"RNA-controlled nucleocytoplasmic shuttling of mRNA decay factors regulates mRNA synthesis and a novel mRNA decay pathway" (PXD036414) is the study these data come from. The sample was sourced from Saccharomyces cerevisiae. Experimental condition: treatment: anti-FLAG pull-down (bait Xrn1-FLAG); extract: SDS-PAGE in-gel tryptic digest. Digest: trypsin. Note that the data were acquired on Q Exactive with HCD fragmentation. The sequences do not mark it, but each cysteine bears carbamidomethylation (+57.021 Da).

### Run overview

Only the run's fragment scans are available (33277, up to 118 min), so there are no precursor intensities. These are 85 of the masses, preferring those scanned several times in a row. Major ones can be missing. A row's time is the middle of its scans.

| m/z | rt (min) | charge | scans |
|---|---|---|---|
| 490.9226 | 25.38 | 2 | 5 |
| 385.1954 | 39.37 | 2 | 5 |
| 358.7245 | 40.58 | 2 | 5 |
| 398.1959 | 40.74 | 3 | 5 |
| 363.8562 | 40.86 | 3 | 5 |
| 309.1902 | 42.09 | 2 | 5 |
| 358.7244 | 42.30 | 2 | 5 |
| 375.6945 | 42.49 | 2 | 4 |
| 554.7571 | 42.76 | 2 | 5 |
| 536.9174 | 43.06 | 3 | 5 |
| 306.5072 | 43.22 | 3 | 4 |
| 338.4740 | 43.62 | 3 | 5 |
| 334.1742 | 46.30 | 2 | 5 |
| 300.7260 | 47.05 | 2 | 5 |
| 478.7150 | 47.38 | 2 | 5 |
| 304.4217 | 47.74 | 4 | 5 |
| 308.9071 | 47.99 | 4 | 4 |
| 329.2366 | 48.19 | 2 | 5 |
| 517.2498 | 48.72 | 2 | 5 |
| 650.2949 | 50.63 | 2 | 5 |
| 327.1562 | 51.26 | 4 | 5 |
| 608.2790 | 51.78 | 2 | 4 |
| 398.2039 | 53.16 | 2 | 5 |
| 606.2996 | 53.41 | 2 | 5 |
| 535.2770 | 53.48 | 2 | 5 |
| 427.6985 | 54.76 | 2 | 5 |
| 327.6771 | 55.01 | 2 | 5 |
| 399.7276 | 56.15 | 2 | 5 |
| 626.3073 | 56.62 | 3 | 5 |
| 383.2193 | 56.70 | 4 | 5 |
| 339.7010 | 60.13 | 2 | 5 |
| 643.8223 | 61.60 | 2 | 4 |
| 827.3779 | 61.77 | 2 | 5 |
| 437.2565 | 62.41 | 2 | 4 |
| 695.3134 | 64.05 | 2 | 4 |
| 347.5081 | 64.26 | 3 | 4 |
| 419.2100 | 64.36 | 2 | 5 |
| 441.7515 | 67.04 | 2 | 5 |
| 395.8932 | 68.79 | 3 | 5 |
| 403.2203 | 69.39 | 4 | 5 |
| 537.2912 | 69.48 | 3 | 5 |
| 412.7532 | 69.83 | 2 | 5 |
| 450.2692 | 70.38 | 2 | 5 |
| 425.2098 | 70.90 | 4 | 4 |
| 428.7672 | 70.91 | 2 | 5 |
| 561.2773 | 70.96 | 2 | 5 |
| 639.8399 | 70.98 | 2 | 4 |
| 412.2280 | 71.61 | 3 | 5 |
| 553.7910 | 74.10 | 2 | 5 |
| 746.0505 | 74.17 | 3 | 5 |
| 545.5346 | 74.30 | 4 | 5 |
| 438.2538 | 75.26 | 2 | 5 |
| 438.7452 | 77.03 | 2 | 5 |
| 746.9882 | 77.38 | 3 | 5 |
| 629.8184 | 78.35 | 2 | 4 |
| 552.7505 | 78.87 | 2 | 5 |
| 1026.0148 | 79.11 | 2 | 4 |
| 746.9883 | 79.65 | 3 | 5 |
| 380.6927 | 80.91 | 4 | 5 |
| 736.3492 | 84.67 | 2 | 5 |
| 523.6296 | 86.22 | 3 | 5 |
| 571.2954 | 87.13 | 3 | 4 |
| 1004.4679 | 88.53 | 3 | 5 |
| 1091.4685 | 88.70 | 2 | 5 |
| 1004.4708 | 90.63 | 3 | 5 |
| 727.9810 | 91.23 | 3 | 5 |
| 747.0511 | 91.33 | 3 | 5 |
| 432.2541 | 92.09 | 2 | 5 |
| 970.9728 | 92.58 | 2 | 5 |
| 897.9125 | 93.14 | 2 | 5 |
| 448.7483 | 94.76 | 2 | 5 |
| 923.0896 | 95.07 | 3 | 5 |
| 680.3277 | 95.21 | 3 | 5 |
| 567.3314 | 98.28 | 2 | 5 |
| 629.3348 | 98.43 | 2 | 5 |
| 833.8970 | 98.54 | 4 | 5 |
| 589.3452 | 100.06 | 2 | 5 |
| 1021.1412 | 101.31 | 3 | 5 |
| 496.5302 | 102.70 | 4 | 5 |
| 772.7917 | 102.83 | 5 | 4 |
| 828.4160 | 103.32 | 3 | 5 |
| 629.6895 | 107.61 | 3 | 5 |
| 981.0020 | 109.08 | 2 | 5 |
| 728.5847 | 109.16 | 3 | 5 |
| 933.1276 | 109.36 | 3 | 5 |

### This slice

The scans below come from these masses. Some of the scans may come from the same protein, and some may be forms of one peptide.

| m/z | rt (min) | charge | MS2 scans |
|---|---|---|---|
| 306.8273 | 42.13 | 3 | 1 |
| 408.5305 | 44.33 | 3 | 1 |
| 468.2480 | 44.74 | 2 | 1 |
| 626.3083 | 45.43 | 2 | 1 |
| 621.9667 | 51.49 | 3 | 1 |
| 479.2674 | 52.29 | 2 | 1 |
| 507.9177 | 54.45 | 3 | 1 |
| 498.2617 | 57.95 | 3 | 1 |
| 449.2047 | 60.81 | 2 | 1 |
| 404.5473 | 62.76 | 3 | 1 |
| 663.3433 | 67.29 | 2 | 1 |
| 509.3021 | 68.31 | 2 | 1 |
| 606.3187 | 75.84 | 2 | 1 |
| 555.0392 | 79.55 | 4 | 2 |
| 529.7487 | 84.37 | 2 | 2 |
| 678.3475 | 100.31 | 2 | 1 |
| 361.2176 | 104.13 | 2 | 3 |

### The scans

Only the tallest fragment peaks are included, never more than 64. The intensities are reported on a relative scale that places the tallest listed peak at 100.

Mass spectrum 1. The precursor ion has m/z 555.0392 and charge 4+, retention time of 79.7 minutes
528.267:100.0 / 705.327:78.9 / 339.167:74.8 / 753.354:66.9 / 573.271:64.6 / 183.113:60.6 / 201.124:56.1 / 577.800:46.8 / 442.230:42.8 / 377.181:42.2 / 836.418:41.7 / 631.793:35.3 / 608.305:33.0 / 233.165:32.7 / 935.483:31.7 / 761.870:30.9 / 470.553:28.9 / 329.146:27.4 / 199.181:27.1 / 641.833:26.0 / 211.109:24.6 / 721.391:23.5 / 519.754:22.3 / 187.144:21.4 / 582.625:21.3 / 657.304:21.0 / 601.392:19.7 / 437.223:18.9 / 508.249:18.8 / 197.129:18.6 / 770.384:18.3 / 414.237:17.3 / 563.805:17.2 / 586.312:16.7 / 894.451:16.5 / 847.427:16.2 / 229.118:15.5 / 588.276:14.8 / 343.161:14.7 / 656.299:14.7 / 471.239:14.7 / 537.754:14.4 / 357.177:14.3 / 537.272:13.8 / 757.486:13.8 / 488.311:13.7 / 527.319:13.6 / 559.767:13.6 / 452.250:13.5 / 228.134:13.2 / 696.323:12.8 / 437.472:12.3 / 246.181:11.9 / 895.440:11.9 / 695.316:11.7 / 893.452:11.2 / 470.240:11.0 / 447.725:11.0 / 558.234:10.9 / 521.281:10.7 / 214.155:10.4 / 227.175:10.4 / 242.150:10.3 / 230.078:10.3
Rank 1: ADVHDTHQIGAPM[+15.9949]AGVIIEVK (good)
From: Pyruvate carboxylase 2 (PYC2, P32327)
Peak assignments:
mz,ion
246.181,y2
488.311,y4
537.754,b10++
573.271,b11++
601.392,y5
695.316,b13++
757.486,y7

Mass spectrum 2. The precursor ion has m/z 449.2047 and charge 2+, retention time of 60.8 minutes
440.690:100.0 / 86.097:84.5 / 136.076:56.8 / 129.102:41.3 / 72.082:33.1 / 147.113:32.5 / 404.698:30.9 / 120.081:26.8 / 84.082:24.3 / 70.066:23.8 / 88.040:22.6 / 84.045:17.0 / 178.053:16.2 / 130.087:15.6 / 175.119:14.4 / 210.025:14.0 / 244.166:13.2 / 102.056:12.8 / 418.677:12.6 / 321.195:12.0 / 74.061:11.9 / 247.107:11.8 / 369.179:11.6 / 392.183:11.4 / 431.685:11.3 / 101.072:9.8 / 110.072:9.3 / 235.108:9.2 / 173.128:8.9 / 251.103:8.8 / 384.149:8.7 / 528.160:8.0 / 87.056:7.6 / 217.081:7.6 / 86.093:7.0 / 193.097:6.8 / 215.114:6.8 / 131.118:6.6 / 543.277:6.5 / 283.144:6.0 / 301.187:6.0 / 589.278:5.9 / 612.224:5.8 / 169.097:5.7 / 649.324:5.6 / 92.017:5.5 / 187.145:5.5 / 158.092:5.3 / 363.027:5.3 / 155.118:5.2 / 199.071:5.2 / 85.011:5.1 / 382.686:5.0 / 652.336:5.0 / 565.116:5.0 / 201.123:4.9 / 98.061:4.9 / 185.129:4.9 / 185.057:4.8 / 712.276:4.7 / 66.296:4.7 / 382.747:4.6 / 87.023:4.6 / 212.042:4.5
Rank 1: no reliable match

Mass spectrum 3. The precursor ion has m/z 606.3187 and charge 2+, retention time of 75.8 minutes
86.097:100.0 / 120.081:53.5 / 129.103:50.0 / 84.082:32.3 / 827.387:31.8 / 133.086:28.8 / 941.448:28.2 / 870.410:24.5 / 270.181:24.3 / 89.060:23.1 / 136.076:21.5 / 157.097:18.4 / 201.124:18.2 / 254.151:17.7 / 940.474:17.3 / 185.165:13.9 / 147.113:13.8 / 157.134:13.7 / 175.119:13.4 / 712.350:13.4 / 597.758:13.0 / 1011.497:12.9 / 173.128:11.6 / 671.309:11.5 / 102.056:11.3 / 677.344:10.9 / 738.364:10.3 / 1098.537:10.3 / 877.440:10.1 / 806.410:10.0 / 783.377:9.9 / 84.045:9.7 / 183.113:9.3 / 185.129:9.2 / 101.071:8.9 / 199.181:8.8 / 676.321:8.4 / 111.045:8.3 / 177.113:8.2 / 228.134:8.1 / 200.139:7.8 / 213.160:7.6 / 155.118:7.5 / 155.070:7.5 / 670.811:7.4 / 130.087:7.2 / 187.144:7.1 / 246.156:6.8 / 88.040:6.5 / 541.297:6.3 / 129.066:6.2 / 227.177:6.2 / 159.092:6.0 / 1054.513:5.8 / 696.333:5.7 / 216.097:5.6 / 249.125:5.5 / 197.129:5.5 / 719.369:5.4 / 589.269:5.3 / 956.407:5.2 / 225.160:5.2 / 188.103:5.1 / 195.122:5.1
Rank 1: TVAILCNHQR (fair)
From: DNA topoisomerase 1 (TOP1, P04786), if the peptide is right
Peak assignments:
mz,ion
84.045,immonium Q-NH3
86.097,immonium L/I
101.071,immonium Q
173.128,a2
175.119,y1
183.113,b2-H2O
201.124,b2
254.151,b3-H2O
827.387,y6
940.474,y7
1011.497,y8

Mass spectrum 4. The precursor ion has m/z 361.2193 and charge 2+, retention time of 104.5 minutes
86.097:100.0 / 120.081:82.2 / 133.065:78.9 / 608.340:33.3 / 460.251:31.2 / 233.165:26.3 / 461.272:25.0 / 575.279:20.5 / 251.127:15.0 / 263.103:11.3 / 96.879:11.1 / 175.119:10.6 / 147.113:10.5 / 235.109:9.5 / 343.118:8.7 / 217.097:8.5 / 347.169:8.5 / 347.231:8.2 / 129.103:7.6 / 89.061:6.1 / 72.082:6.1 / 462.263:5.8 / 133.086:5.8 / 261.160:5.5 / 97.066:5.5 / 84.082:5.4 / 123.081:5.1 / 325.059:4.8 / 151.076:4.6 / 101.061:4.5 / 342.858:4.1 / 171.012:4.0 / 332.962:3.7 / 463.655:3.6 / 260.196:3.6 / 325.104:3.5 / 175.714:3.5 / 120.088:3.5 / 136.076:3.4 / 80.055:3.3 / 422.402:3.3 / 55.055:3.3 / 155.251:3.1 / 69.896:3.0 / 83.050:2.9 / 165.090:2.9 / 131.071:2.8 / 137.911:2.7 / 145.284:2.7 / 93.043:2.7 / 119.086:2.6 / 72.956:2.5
Rank 1: no reliable match

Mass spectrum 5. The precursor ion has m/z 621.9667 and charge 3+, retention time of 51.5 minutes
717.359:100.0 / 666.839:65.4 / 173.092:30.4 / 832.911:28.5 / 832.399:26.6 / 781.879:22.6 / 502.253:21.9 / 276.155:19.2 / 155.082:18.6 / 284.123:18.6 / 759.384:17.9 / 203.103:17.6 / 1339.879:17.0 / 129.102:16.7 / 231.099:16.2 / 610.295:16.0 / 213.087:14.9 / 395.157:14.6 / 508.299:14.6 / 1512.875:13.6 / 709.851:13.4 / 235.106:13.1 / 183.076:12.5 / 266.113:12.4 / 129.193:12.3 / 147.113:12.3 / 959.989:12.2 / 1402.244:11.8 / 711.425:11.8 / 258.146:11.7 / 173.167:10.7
Rank 1: EATETSSAVQTKEPEEK (firm)
From: Eisosome protein 1 (EIS1, Q05050)
Peak assignments:
mz,ion
129.102,y1-H2O
147.113,y1
173.092,a2
183.076,b2-H2O
203.103,y3++
213.087,TE-H2O internal
231.099,TE internal
258.146,y2-H2O
276.155,y2
284.123,b3-H2O
502.253,y4
666.839,y12++
717.359,y13++
759.384,y6
781.879,y14++
832.399,y15++

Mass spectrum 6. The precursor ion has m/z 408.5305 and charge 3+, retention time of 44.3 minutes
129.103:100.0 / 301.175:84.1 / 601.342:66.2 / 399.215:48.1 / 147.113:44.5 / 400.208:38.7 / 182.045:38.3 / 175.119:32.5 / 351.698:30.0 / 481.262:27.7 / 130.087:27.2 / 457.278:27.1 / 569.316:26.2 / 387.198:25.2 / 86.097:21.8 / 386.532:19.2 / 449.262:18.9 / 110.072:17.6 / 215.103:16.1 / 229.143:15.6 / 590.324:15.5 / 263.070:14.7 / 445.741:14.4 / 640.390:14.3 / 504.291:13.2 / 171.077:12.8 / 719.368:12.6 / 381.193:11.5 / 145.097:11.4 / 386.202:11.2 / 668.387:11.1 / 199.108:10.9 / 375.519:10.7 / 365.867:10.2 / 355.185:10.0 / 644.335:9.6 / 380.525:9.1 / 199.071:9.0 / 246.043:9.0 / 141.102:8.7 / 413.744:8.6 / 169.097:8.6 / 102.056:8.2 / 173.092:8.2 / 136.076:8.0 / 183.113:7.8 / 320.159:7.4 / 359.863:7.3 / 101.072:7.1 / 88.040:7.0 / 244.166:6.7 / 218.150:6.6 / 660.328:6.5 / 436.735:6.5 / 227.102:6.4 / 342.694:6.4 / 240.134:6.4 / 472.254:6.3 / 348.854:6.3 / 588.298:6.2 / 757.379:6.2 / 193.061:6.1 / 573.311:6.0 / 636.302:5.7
Rank 1: DM[+15.9949]AGTM[+15.9949]KPAAAK (firm)
From: Pyruvate carboxylase 2 (PYC2, P32327) (or a close relative)
Peak assignments:
mz,ion
88.040,a1
129.103,y1-H2O
130.087,y1-NH3
145.097,y3++
147.113,y1
199.071,b2-CH4SO
218.150,y2
229.143,y5++
263.070,b2
387.198,p-CH4SO+++
413.744,y9-CH4SO++
436.735,y9-H2O++
445.741,y9++
449.262,y10-CH4SO++
457.278,y5
472.254,y10-H2O++
481.262,y10++

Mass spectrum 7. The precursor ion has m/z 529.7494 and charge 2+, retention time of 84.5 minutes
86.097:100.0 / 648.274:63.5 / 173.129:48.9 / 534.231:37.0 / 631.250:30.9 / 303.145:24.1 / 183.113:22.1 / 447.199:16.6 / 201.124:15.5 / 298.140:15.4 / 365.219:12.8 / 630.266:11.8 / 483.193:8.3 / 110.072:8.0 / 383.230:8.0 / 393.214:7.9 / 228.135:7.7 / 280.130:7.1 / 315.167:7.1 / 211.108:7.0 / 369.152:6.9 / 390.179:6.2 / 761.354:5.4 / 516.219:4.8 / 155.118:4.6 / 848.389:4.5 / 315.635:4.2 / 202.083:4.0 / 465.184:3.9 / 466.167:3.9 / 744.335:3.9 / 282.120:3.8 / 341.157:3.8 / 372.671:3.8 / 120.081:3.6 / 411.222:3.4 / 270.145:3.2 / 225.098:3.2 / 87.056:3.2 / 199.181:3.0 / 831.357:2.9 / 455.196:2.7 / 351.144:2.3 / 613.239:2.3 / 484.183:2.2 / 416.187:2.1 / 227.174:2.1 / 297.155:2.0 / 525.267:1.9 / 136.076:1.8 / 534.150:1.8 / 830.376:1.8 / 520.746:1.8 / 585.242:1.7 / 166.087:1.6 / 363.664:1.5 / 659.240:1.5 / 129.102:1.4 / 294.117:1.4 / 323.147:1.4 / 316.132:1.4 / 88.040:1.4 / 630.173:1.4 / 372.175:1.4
Rank 1: [-17.0265]-QVSAYQHDK (good)
From: Peroxisomal acyl-coenzyme A thioester hydrolase 1 (TES1, P41903)
Peak assignments:
mz,ion
88.040,immonium D
110.072,immonium H
129.102,y1-H2O
136.076,immonium Y
183.113,a2
211.108,b2
270.145,a3
280.130,b3-H2O
298.140,b3
372.175,y6-H2O++
372.671,y6-NH3++
390.179,b7-H2O++
416.187,y7-NH3++
520.746,p-H2O++
744.335,y6-NH3
761.354,y6
830.376,y7-H2O
831.357,y7-NH3
848.389,y7

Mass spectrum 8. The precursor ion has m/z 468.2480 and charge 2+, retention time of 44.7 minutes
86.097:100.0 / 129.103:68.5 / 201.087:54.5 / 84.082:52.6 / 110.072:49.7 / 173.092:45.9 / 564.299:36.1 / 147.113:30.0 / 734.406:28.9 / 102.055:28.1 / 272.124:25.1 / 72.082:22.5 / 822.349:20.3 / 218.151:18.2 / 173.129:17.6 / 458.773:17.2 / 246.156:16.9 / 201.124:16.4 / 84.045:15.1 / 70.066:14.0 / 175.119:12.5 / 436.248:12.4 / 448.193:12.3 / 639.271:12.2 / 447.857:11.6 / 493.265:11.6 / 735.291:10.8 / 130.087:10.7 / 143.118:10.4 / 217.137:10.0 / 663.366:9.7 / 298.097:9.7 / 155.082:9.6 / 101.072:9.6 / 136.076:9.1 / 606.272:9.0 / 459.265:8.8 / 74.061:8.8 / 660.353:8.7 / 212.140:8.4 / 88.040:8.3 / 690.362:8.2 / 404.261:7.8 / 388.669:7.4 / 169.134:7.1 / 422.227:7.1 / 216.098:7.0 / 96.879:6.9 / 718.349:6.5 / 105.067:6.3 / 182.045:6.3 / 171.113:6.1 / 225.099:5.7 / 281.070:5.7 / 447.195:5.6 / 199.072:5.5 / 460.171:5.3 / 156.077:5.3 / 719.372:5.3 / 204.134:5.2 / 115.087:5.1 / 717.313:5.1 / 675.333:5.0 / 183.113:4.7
Rank 1: AEAVAASSTK via the M+1 peak (firm)
From: Ribonucleases P/MRP protein subunit POP1 (POP1, P41812)
Peak assignments:
mz,ion
72.082,immonium V
74.061,immonium T
84.045,immonium E-H2O
84.082,immonium K-NH3
102.055,immonium E
129.103,y1-H2O
130.087,y1-NH3
147.113,y1
173.092,a2
201.087,b2
272.124,b3
422.227,y4
493.265,y5
564.299,y6
663.366,y7
734.406,y8

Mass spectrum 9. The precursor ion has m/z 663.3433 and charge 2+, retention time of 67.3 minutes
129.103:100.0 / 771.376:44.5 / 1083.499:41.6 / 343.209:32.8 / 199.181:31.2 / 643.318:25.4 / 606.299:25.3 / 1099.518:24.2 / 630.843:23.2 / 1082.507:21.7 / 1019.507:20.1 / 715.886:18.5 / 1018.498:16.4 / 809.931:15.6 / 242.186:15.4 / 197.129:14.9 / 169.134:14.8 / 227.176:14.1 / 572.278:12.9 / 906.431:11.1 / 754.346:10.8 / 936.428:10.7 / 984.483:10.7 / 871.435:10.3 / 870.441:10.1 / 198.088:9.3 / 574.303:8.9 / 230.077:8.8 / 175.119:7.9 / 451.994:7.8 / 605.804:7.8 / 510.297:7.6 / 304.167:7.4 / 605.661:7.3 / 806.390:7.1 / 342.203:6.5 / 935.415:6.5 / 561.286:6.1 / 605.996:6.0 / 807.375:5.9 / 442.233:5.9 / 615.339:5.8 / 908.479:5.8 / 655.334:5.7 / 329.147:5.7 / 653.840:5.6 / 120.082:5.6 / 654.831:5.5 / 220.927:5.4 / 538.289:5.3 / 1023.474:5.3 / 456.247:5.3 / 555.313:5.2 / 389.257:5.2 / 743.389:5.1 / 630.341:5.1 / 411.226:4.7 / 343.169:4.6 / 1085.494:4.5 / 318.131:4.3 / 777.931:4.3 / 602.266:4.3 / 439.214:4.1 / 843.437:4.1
Rank 1: LLDNVQANDPAR (firm)
From: Transcription regulatory protein SNF12 (SNF12, P53628)
Peak assignments:
mz,ion
175.119,y1
199.181,a2
227.176,b2
329.147,DNV internal
342.203,b3
343.209,y3
439.214,b4-NH3
442.233,LDNV internal
456.247,b4
538.289,b5-NH3
555.313,b5
572.278,y5
643.318,y6
654.831,p-NH3++
655.334,p-NH3++ isotope
754.346,y7-NH3
771.376,y7
870.441,y8
984.483,y9
1099.518,y10

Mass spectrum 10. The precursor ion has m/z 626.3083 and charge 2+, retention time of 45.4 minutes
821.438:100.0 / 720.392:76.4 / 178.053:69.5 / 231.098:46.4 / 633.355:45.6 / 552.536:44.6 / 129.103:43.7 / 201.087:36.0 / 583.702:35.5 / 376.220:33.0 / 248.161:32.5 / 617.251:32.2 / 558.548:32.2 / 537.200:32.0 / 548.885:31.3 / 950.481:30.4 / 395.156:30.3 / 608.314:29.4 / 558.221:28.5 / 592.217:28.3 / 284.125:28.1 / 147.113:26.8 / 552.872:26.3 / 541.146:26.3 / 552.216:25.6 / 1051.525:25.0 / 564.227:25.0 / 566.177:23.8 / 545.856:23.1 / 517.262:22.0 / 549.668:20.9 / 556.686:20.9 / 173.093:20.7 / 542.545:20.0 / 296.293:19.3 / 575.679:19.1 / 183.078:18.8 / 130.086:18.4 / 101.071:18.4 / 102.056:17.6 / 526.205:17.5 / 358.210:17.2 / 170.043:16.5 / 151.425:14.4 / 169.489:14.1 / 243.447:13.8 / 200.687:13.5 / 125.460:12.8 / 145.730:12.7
Rank 1: EATETSSAVQTK (firm)
From: Eisosome protein 1 (EIS1, Q05050)
Peak assignments:
mz,ion
101.071,immonium Q
102.056,a1
129.103,y1-H2O
130.086,y1-NH3
147.113,y1
173.093,a2
183.078,b2-H2O
201.087,b2
248.161,y2
284.125,b3-H2O
358.210,y3-H2O
376.220,y3
517.262,y10-H2O++
633.355,y6
720.392,y7
821.438,y8
950.481,y9
1051.525,y10

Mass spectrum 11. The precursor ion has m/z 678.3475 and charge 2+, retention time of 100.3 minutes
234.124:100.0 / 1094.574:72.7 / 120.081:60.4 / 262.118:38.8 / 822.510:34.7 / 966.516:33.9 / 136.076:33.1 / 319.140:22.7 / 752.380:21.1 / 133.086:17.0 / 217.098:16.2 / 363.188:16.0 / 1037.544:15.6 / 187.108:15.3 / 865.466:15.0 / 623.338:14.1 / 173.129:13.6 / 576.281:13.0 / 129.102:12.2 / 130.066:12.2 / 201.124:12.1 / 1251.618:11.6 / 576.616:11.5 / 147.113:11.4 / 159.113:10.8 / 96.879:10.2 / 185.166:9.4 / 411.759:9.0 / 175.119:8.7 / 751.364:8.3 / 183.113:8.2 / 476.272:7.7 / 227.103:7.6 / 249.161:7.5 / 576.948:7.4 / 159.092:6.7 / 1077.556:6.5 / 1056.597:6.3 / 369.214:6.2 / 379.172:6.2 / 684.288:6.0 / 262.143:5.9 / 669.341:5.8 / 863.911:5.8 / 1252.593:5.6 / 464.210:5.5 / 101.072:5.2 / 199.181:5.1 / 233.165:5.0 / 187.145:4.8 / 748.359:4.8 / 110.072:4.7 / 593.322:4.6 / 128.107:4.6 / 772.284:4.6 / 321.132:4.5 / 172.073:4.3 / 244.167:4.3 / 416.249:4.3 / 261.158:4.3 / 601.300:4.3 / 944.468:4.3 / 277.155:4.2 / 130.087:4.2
Rank 1: NFGATLEFITDK (firm)
From: Eukaryotic peptide chain release factor subunit 1 (SUP45, P12385)
Peak assignments:
mz,ion
120.081,immonium F
129.102,y1-H2O
130.087,y1-NH3
147.113,y1
233.165,FI-CO internal
234.124,a2
261.158,FI internal
262.118,b2
262.143,y2
319.140,b3
363.188,y3
476.272,y4
623.338,y5
669.341,p-H2O++
752.380,y6
865.466,y7
966.516,y8
1037.544,y9
1077.556,y10-NH3
1094.574,y10

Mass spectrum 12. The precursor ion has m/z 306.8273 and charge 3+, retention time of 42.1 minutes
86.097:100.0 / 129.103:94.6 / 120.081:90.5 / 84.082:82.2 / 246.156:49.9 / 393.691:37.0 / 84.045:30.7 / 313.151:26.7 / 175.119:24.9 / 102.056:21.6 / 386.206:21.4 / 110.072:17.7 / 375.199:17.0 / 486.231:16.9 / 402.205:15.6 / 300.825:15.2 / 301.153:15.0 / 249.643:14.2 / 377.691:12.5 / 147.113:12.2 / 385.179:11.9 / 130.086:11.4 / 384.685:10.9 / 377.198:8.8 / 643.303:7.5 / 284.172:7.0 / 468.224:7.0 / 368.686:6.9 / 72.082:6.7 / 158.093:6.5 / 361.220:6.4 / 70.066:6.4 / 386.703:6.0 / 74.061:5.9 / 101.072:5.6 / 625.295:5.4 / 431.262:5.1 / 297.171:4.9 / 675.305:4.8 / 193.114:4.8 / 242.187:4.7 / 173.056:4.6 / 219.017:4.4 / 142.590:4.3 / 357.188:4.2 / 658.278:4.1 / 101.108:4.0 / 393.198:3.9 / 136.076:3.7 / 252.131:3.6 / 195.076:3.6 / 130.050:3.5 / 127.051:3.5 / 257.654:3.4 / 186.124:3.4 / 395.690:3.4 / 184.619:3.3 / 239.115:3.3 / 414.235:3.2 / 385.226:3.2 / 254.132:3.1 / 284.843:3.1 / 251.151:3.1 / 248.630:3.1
Rank 1: FKEETHK (firm)
From: LSM1-LSM7 complex subunit LSM1 (LSM1, P47017)
Peak assignments:
mz,ion
74.061,y1++
84.045,immonium E-H2O
84.082,immonium K-NH3
101.108,immonium K
102.056,immonium E
110.072,immonium H
120.081,immonium F
129.103,y1-H2O
130.086,y1-NH3
142.590,y2++
147.113,y1
193.114,y3++
248.630,y4-H2O++
284.172,y2
300.825,p-H2O+++
301.153,p-NH3+++
313.151,y5-H2O++
377.198,y6-H2O++
377.691,y6-NH3++
385.226,y3
386.206,y6++
625.295,y5-H2O
643.303,y5

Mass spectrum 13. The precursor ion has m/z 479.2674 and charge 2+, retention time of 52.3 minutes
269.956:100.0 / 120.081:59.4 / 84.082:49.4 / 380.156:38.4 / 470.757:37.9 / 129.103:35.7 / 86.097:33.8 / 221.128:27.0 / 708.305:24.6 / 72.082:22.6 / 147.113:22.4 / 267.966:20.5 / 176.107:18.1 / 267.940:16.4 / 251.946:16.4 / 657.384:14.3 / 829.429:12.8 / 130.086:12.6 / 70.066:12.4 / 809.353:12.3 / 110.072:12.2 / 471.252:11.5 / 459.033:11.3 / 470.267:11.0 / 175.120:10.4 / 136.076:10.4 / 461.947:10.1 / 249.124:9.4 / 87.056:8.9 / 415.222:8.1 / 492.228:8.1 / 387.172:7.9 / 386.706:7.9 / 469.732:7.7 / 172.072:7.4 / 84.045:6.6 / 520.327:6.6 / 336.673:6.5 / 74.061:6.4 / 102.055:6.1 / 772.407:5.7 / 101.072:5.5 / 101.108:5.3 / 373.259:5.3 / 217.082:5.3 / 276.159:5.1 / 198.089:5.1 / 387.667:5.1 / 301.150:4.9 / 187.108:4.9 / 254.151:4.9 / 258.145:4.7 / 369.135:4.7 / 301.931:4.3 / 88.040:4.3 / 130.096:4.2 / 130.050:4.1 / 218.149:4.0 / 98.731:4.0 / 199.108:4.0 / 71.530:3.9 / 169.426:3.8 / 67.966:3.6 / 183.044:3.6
Rank 1: KGDHFVVR (firm)
From: Cell division control protein 48 (CDC48, P25694)
Peak assignments:
mz,ion
72.082,immonium V
84.082,immonium K-NH3
88.040,immonium D
101.108,a1
110.072,immonium H
120.081,immonium F
175.120,y1
301.150,b3
373.259,y3
386.706,y6++
415.222,y7++
470.267,p-H2O++
470.757,p-NH3++
520.327,y4
657.384,y5
772.407,y6
829.429,y7

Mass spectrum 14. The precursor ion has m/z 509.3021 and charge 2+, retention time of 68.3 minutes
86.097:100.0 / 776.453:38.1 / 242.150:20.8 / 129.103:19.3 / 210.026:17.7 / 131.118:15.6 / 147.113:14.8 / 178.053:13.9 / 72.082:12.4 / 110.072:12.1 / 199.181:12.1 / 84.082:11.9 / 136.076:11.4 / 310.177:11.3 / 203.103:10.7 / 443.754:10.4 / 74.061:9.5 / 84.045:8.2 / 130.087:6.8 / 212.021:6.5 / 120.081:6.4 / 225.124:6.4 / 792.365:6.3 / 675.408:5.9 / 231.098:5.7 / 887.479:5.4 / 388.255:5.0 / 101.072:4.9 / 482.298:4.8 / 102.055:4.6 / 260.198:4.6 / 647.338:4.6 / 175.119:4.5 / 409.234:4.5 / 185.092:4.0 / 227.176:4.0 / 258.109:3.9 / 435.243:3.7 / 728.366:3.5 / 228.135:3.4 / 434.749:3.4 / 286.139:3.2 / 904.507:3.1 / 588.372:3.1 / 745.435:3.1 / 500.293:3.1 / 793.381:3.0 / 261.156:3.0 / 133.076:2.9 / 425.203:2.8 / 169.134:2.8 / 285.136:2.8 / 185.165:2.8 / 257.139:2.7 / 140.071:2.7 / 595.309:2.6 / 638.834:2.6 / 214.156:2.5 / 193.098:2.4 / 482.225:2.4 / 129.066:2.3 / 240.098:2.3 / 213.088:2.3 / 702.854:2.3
Rank 1: IQTSSIQLK (firm)
From: DNA topoisomerase 1 (TOP1, P04786)
Peak assignments:
mz,ion
74.061,immonium T
84.045,immonium Q-NH3
84.082,immonium K-NH3
86.097,immonium L/I
101.072,immonium Q
129.103,y1-H2O
130.087,y1-NH3
147.113,y1
214.156,a2
225.124,b2-NH3
242.150,b2
260.198,y2
388.255,y3
443.754,y8-H2O++
500.293,p-H2O++
588.372,y5
675.408,y6
776.453,y7
887.479,y8-NH3
904.507,y8

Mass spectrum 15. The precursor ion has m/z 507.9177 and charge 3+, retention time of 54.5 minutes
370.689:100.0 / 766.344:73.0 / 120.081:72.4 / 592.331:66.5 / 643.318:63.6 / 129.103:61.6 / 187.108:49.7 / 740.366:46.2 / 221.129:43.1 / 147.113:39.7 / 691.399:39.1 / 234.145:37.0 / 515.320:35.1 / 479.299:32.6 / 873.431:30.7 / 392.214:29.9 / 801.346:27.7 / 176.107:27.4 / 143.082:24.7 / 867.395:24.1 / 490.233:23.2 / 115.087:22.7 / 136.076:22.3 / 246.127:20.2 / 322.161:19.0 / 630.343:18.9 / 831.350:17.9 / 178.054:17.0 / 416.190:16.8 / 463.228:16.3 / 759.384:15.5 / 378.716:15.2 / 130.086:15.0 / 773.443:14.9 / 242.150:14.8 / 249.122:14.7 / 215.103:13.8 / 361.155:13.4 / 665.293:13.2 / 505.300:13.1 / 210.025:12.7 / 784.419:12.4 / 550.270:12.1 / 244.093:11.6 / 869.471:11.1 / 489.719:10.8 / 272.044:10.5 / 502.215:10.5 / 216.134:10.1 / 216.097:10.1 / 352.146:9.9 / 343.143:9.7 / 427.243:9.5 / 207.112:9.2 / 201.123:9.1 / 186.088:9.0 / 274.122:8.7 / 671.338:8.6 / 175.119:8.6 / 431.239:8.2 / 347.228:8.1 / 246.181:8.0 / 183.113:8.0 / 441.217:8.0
Rank 1: DKEENSQVSLGTSK (firm)
From: DNA topoisomerase 1 (TOP1, P04786)
Peak assignments:
mz,ion
129.103,y1-H2O
130.086,y1-NH3
147.113,y1
216.134,a2
234.145,y2
343.143,b6-H2O++
352.146,b6++
392.214,y4
502.215,b4
505.300,y5
592.331,y6
691.399,y7
831.350,b7
Probable second peptide in the scan: AANEDPASIK (2+, m/z 508.26): b2 143.082, y3 347.228, y5 515.320, y6 630.343, y7 759.384, y8 873.431

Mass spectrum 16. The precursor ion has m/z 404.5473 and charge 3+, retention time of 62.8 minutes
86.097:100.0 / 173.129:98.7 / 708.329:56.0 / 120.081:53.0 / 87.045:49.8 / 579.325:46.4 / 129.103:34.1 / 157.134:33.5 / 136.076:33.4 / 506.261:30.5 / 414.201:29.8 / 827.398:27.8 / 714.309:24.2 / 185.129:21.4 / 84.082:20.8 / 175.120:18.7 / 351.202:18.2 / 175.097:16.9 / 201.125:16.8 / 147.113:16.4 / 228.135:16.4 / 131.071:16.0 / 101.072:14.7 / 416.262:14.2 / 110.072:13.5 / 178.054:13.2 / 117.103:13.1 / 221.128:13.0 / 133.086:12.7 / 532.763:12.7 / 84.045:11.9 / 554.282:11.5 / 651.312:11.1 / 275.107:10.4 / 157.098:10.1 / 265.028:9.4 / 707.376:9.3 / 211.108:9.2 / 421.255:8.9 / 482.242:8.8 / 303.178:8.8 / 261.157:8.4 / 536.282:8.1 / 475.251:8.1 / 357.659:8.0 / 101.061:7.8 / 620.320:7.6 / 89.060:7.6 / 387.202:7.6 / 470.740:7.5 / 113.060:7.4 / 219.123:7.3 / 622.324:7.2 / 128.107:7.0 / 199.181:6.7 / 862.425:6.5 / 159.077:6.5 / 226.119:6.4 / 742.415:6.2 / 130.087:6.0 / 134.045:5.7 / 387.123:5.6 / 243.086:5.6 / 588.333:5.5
Rank 1: TVAILCNHQR (good)
From: DNA topoisomerase 1 (TOP1, P04786)
Peak assignments:
mz,ion
84.045,immonium Q-NH3
86.097,immonium L/I
101.072,immonium Q
110.072,immonium H
173.129,a2
175.120,y1
201.125,b2
303.178,y2
357.659,y5++
414.201,y6++
470.740,y7++
506.261,y8++
554.282,y4
714.309,y5
827.398,y6

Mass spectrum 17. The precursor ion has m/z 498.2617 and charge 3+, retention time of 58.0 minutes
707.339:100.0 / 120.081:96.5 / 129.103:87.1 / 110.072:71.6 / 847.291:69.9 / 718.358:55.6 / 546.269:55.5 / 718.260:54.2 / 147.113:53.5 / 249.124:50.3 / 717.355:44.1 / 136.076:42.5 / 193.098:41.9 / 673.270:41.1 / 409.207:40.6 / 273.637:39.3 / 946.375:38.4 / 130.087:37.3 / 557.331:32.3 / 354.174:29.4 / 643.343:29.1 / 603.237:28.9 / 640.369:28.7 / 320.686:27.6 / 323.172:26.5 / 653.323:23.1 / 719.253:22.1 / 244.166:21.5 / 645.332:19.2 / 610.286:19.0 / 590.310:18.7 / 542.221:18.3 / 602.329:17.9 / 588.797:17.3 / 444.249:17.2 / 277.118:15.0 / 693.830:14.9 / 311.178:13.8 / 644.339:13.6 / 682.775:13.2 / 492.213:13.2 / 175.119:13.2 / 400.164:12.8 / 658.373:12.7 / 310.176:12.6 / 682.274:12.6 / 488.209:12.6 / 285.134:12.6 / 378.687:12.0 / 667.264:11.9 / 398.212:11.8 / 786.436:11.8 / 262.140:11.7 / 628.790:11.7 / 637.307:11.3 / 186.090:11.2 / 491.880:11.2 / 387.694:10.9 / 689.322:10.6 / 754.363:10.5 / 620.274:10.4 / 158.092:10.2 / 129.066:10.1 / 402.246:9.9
Rank 1: KLDSLTQPSQM[+15.9949]TK (firm)
From: DNA-directed RNA polymerase I subunit RPA49 (RPA49, Q01080)
Peak assignments:
mz,ion
129.103,y1-H2O
130.087,y1-NH3
147.113,y1
320.686,b6-H2O++
354.174,y6++
444.249,b4
557.331,b5
610.286,y5
640.369,b6-H2O
643.343,y6-CH4SO
658.373,b6
689.322,y6-H2O
707.339,y6
786.436,b7
Probable second peptide in the scan: SREDDDEVHFDK (3+, m/z 497.88): y2 262.140, y3 409.207, b4 488.209, y4 546.269, b5 603.237, y5 645.332, b6 718.260, b8 946.375

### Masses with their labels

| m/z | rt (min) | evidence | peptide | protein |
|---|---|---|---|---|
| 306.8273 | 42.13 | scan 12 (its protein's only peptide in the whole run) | FKEETHK | LSM1 (rests on one peptide) |
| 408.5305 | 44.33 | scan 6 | DM[+15.9949]AGTM[+15.9949]KPAAAK | PYC2 (or a close relative) |
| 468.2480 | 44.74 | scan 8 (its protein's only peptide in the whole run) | AEAVAASSTK via the M+1 peak | POP1 (rests on one peptide) |
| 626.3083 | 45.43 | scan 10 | EATETSSAVQTK | EIS1 |
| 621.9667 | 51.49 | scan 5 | EATETSSAVQTKEPEEK | EIS1 |
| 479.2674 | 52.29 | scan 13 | KGDHFVVR | CDC48 |
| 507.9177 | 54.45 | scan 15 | DKEENSQVSLGTSK | TOP1 |
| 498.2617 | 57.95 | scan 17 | KLDSLTQPSQM[+15.9949]TK | RPA49 |
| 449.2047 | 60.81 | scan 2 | unlabelled | - |
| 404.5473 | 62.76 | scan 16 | TVAILCNHQR | TOP1 |
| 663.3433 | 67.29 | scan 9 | LLDNVQANDPAR | SNF12 |
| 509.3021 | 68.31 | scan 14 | IQTSSIQLK | TOP1 |
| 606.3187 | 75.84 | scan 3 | TVAILCNHQR (uncertain) | TOP1, if the peptide is right |
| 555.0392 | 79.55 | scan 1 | ADVHDTHQIGAPM[+15.9949]AGVIIEVK | PYC2 |
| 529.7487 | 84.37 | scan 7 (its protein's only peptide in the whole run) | [-17.0265]-QVSAYQHDK | TES1 (rests on one peptide) |
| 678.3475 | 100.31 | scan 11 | NFGATLEFITDK | SUP45 |
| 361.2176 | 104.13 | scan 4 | unlabelled | - |

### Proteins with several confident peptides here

- Scans 1 and 6: 2 peptides of Pyruvate carboxylase 2 (PYC2, P32327). These scans cover residues 736-747 and 1096-1116 of its 1180 residues. 1 of the peptides could also come from a close relative.
- Scans 5 and 10: 2 peptides of Eisosome protein 1 (EIS1, Q05050). These scans cover residues 757-773 of its 843 residues.
- Scans 14, 15 and 16: 3 peptides of DNA topoisomerase 1 (TOP1, P04786). These scans cover residues 551-560 and 702-724 of its 769 residues. Scan 3 may belong here too.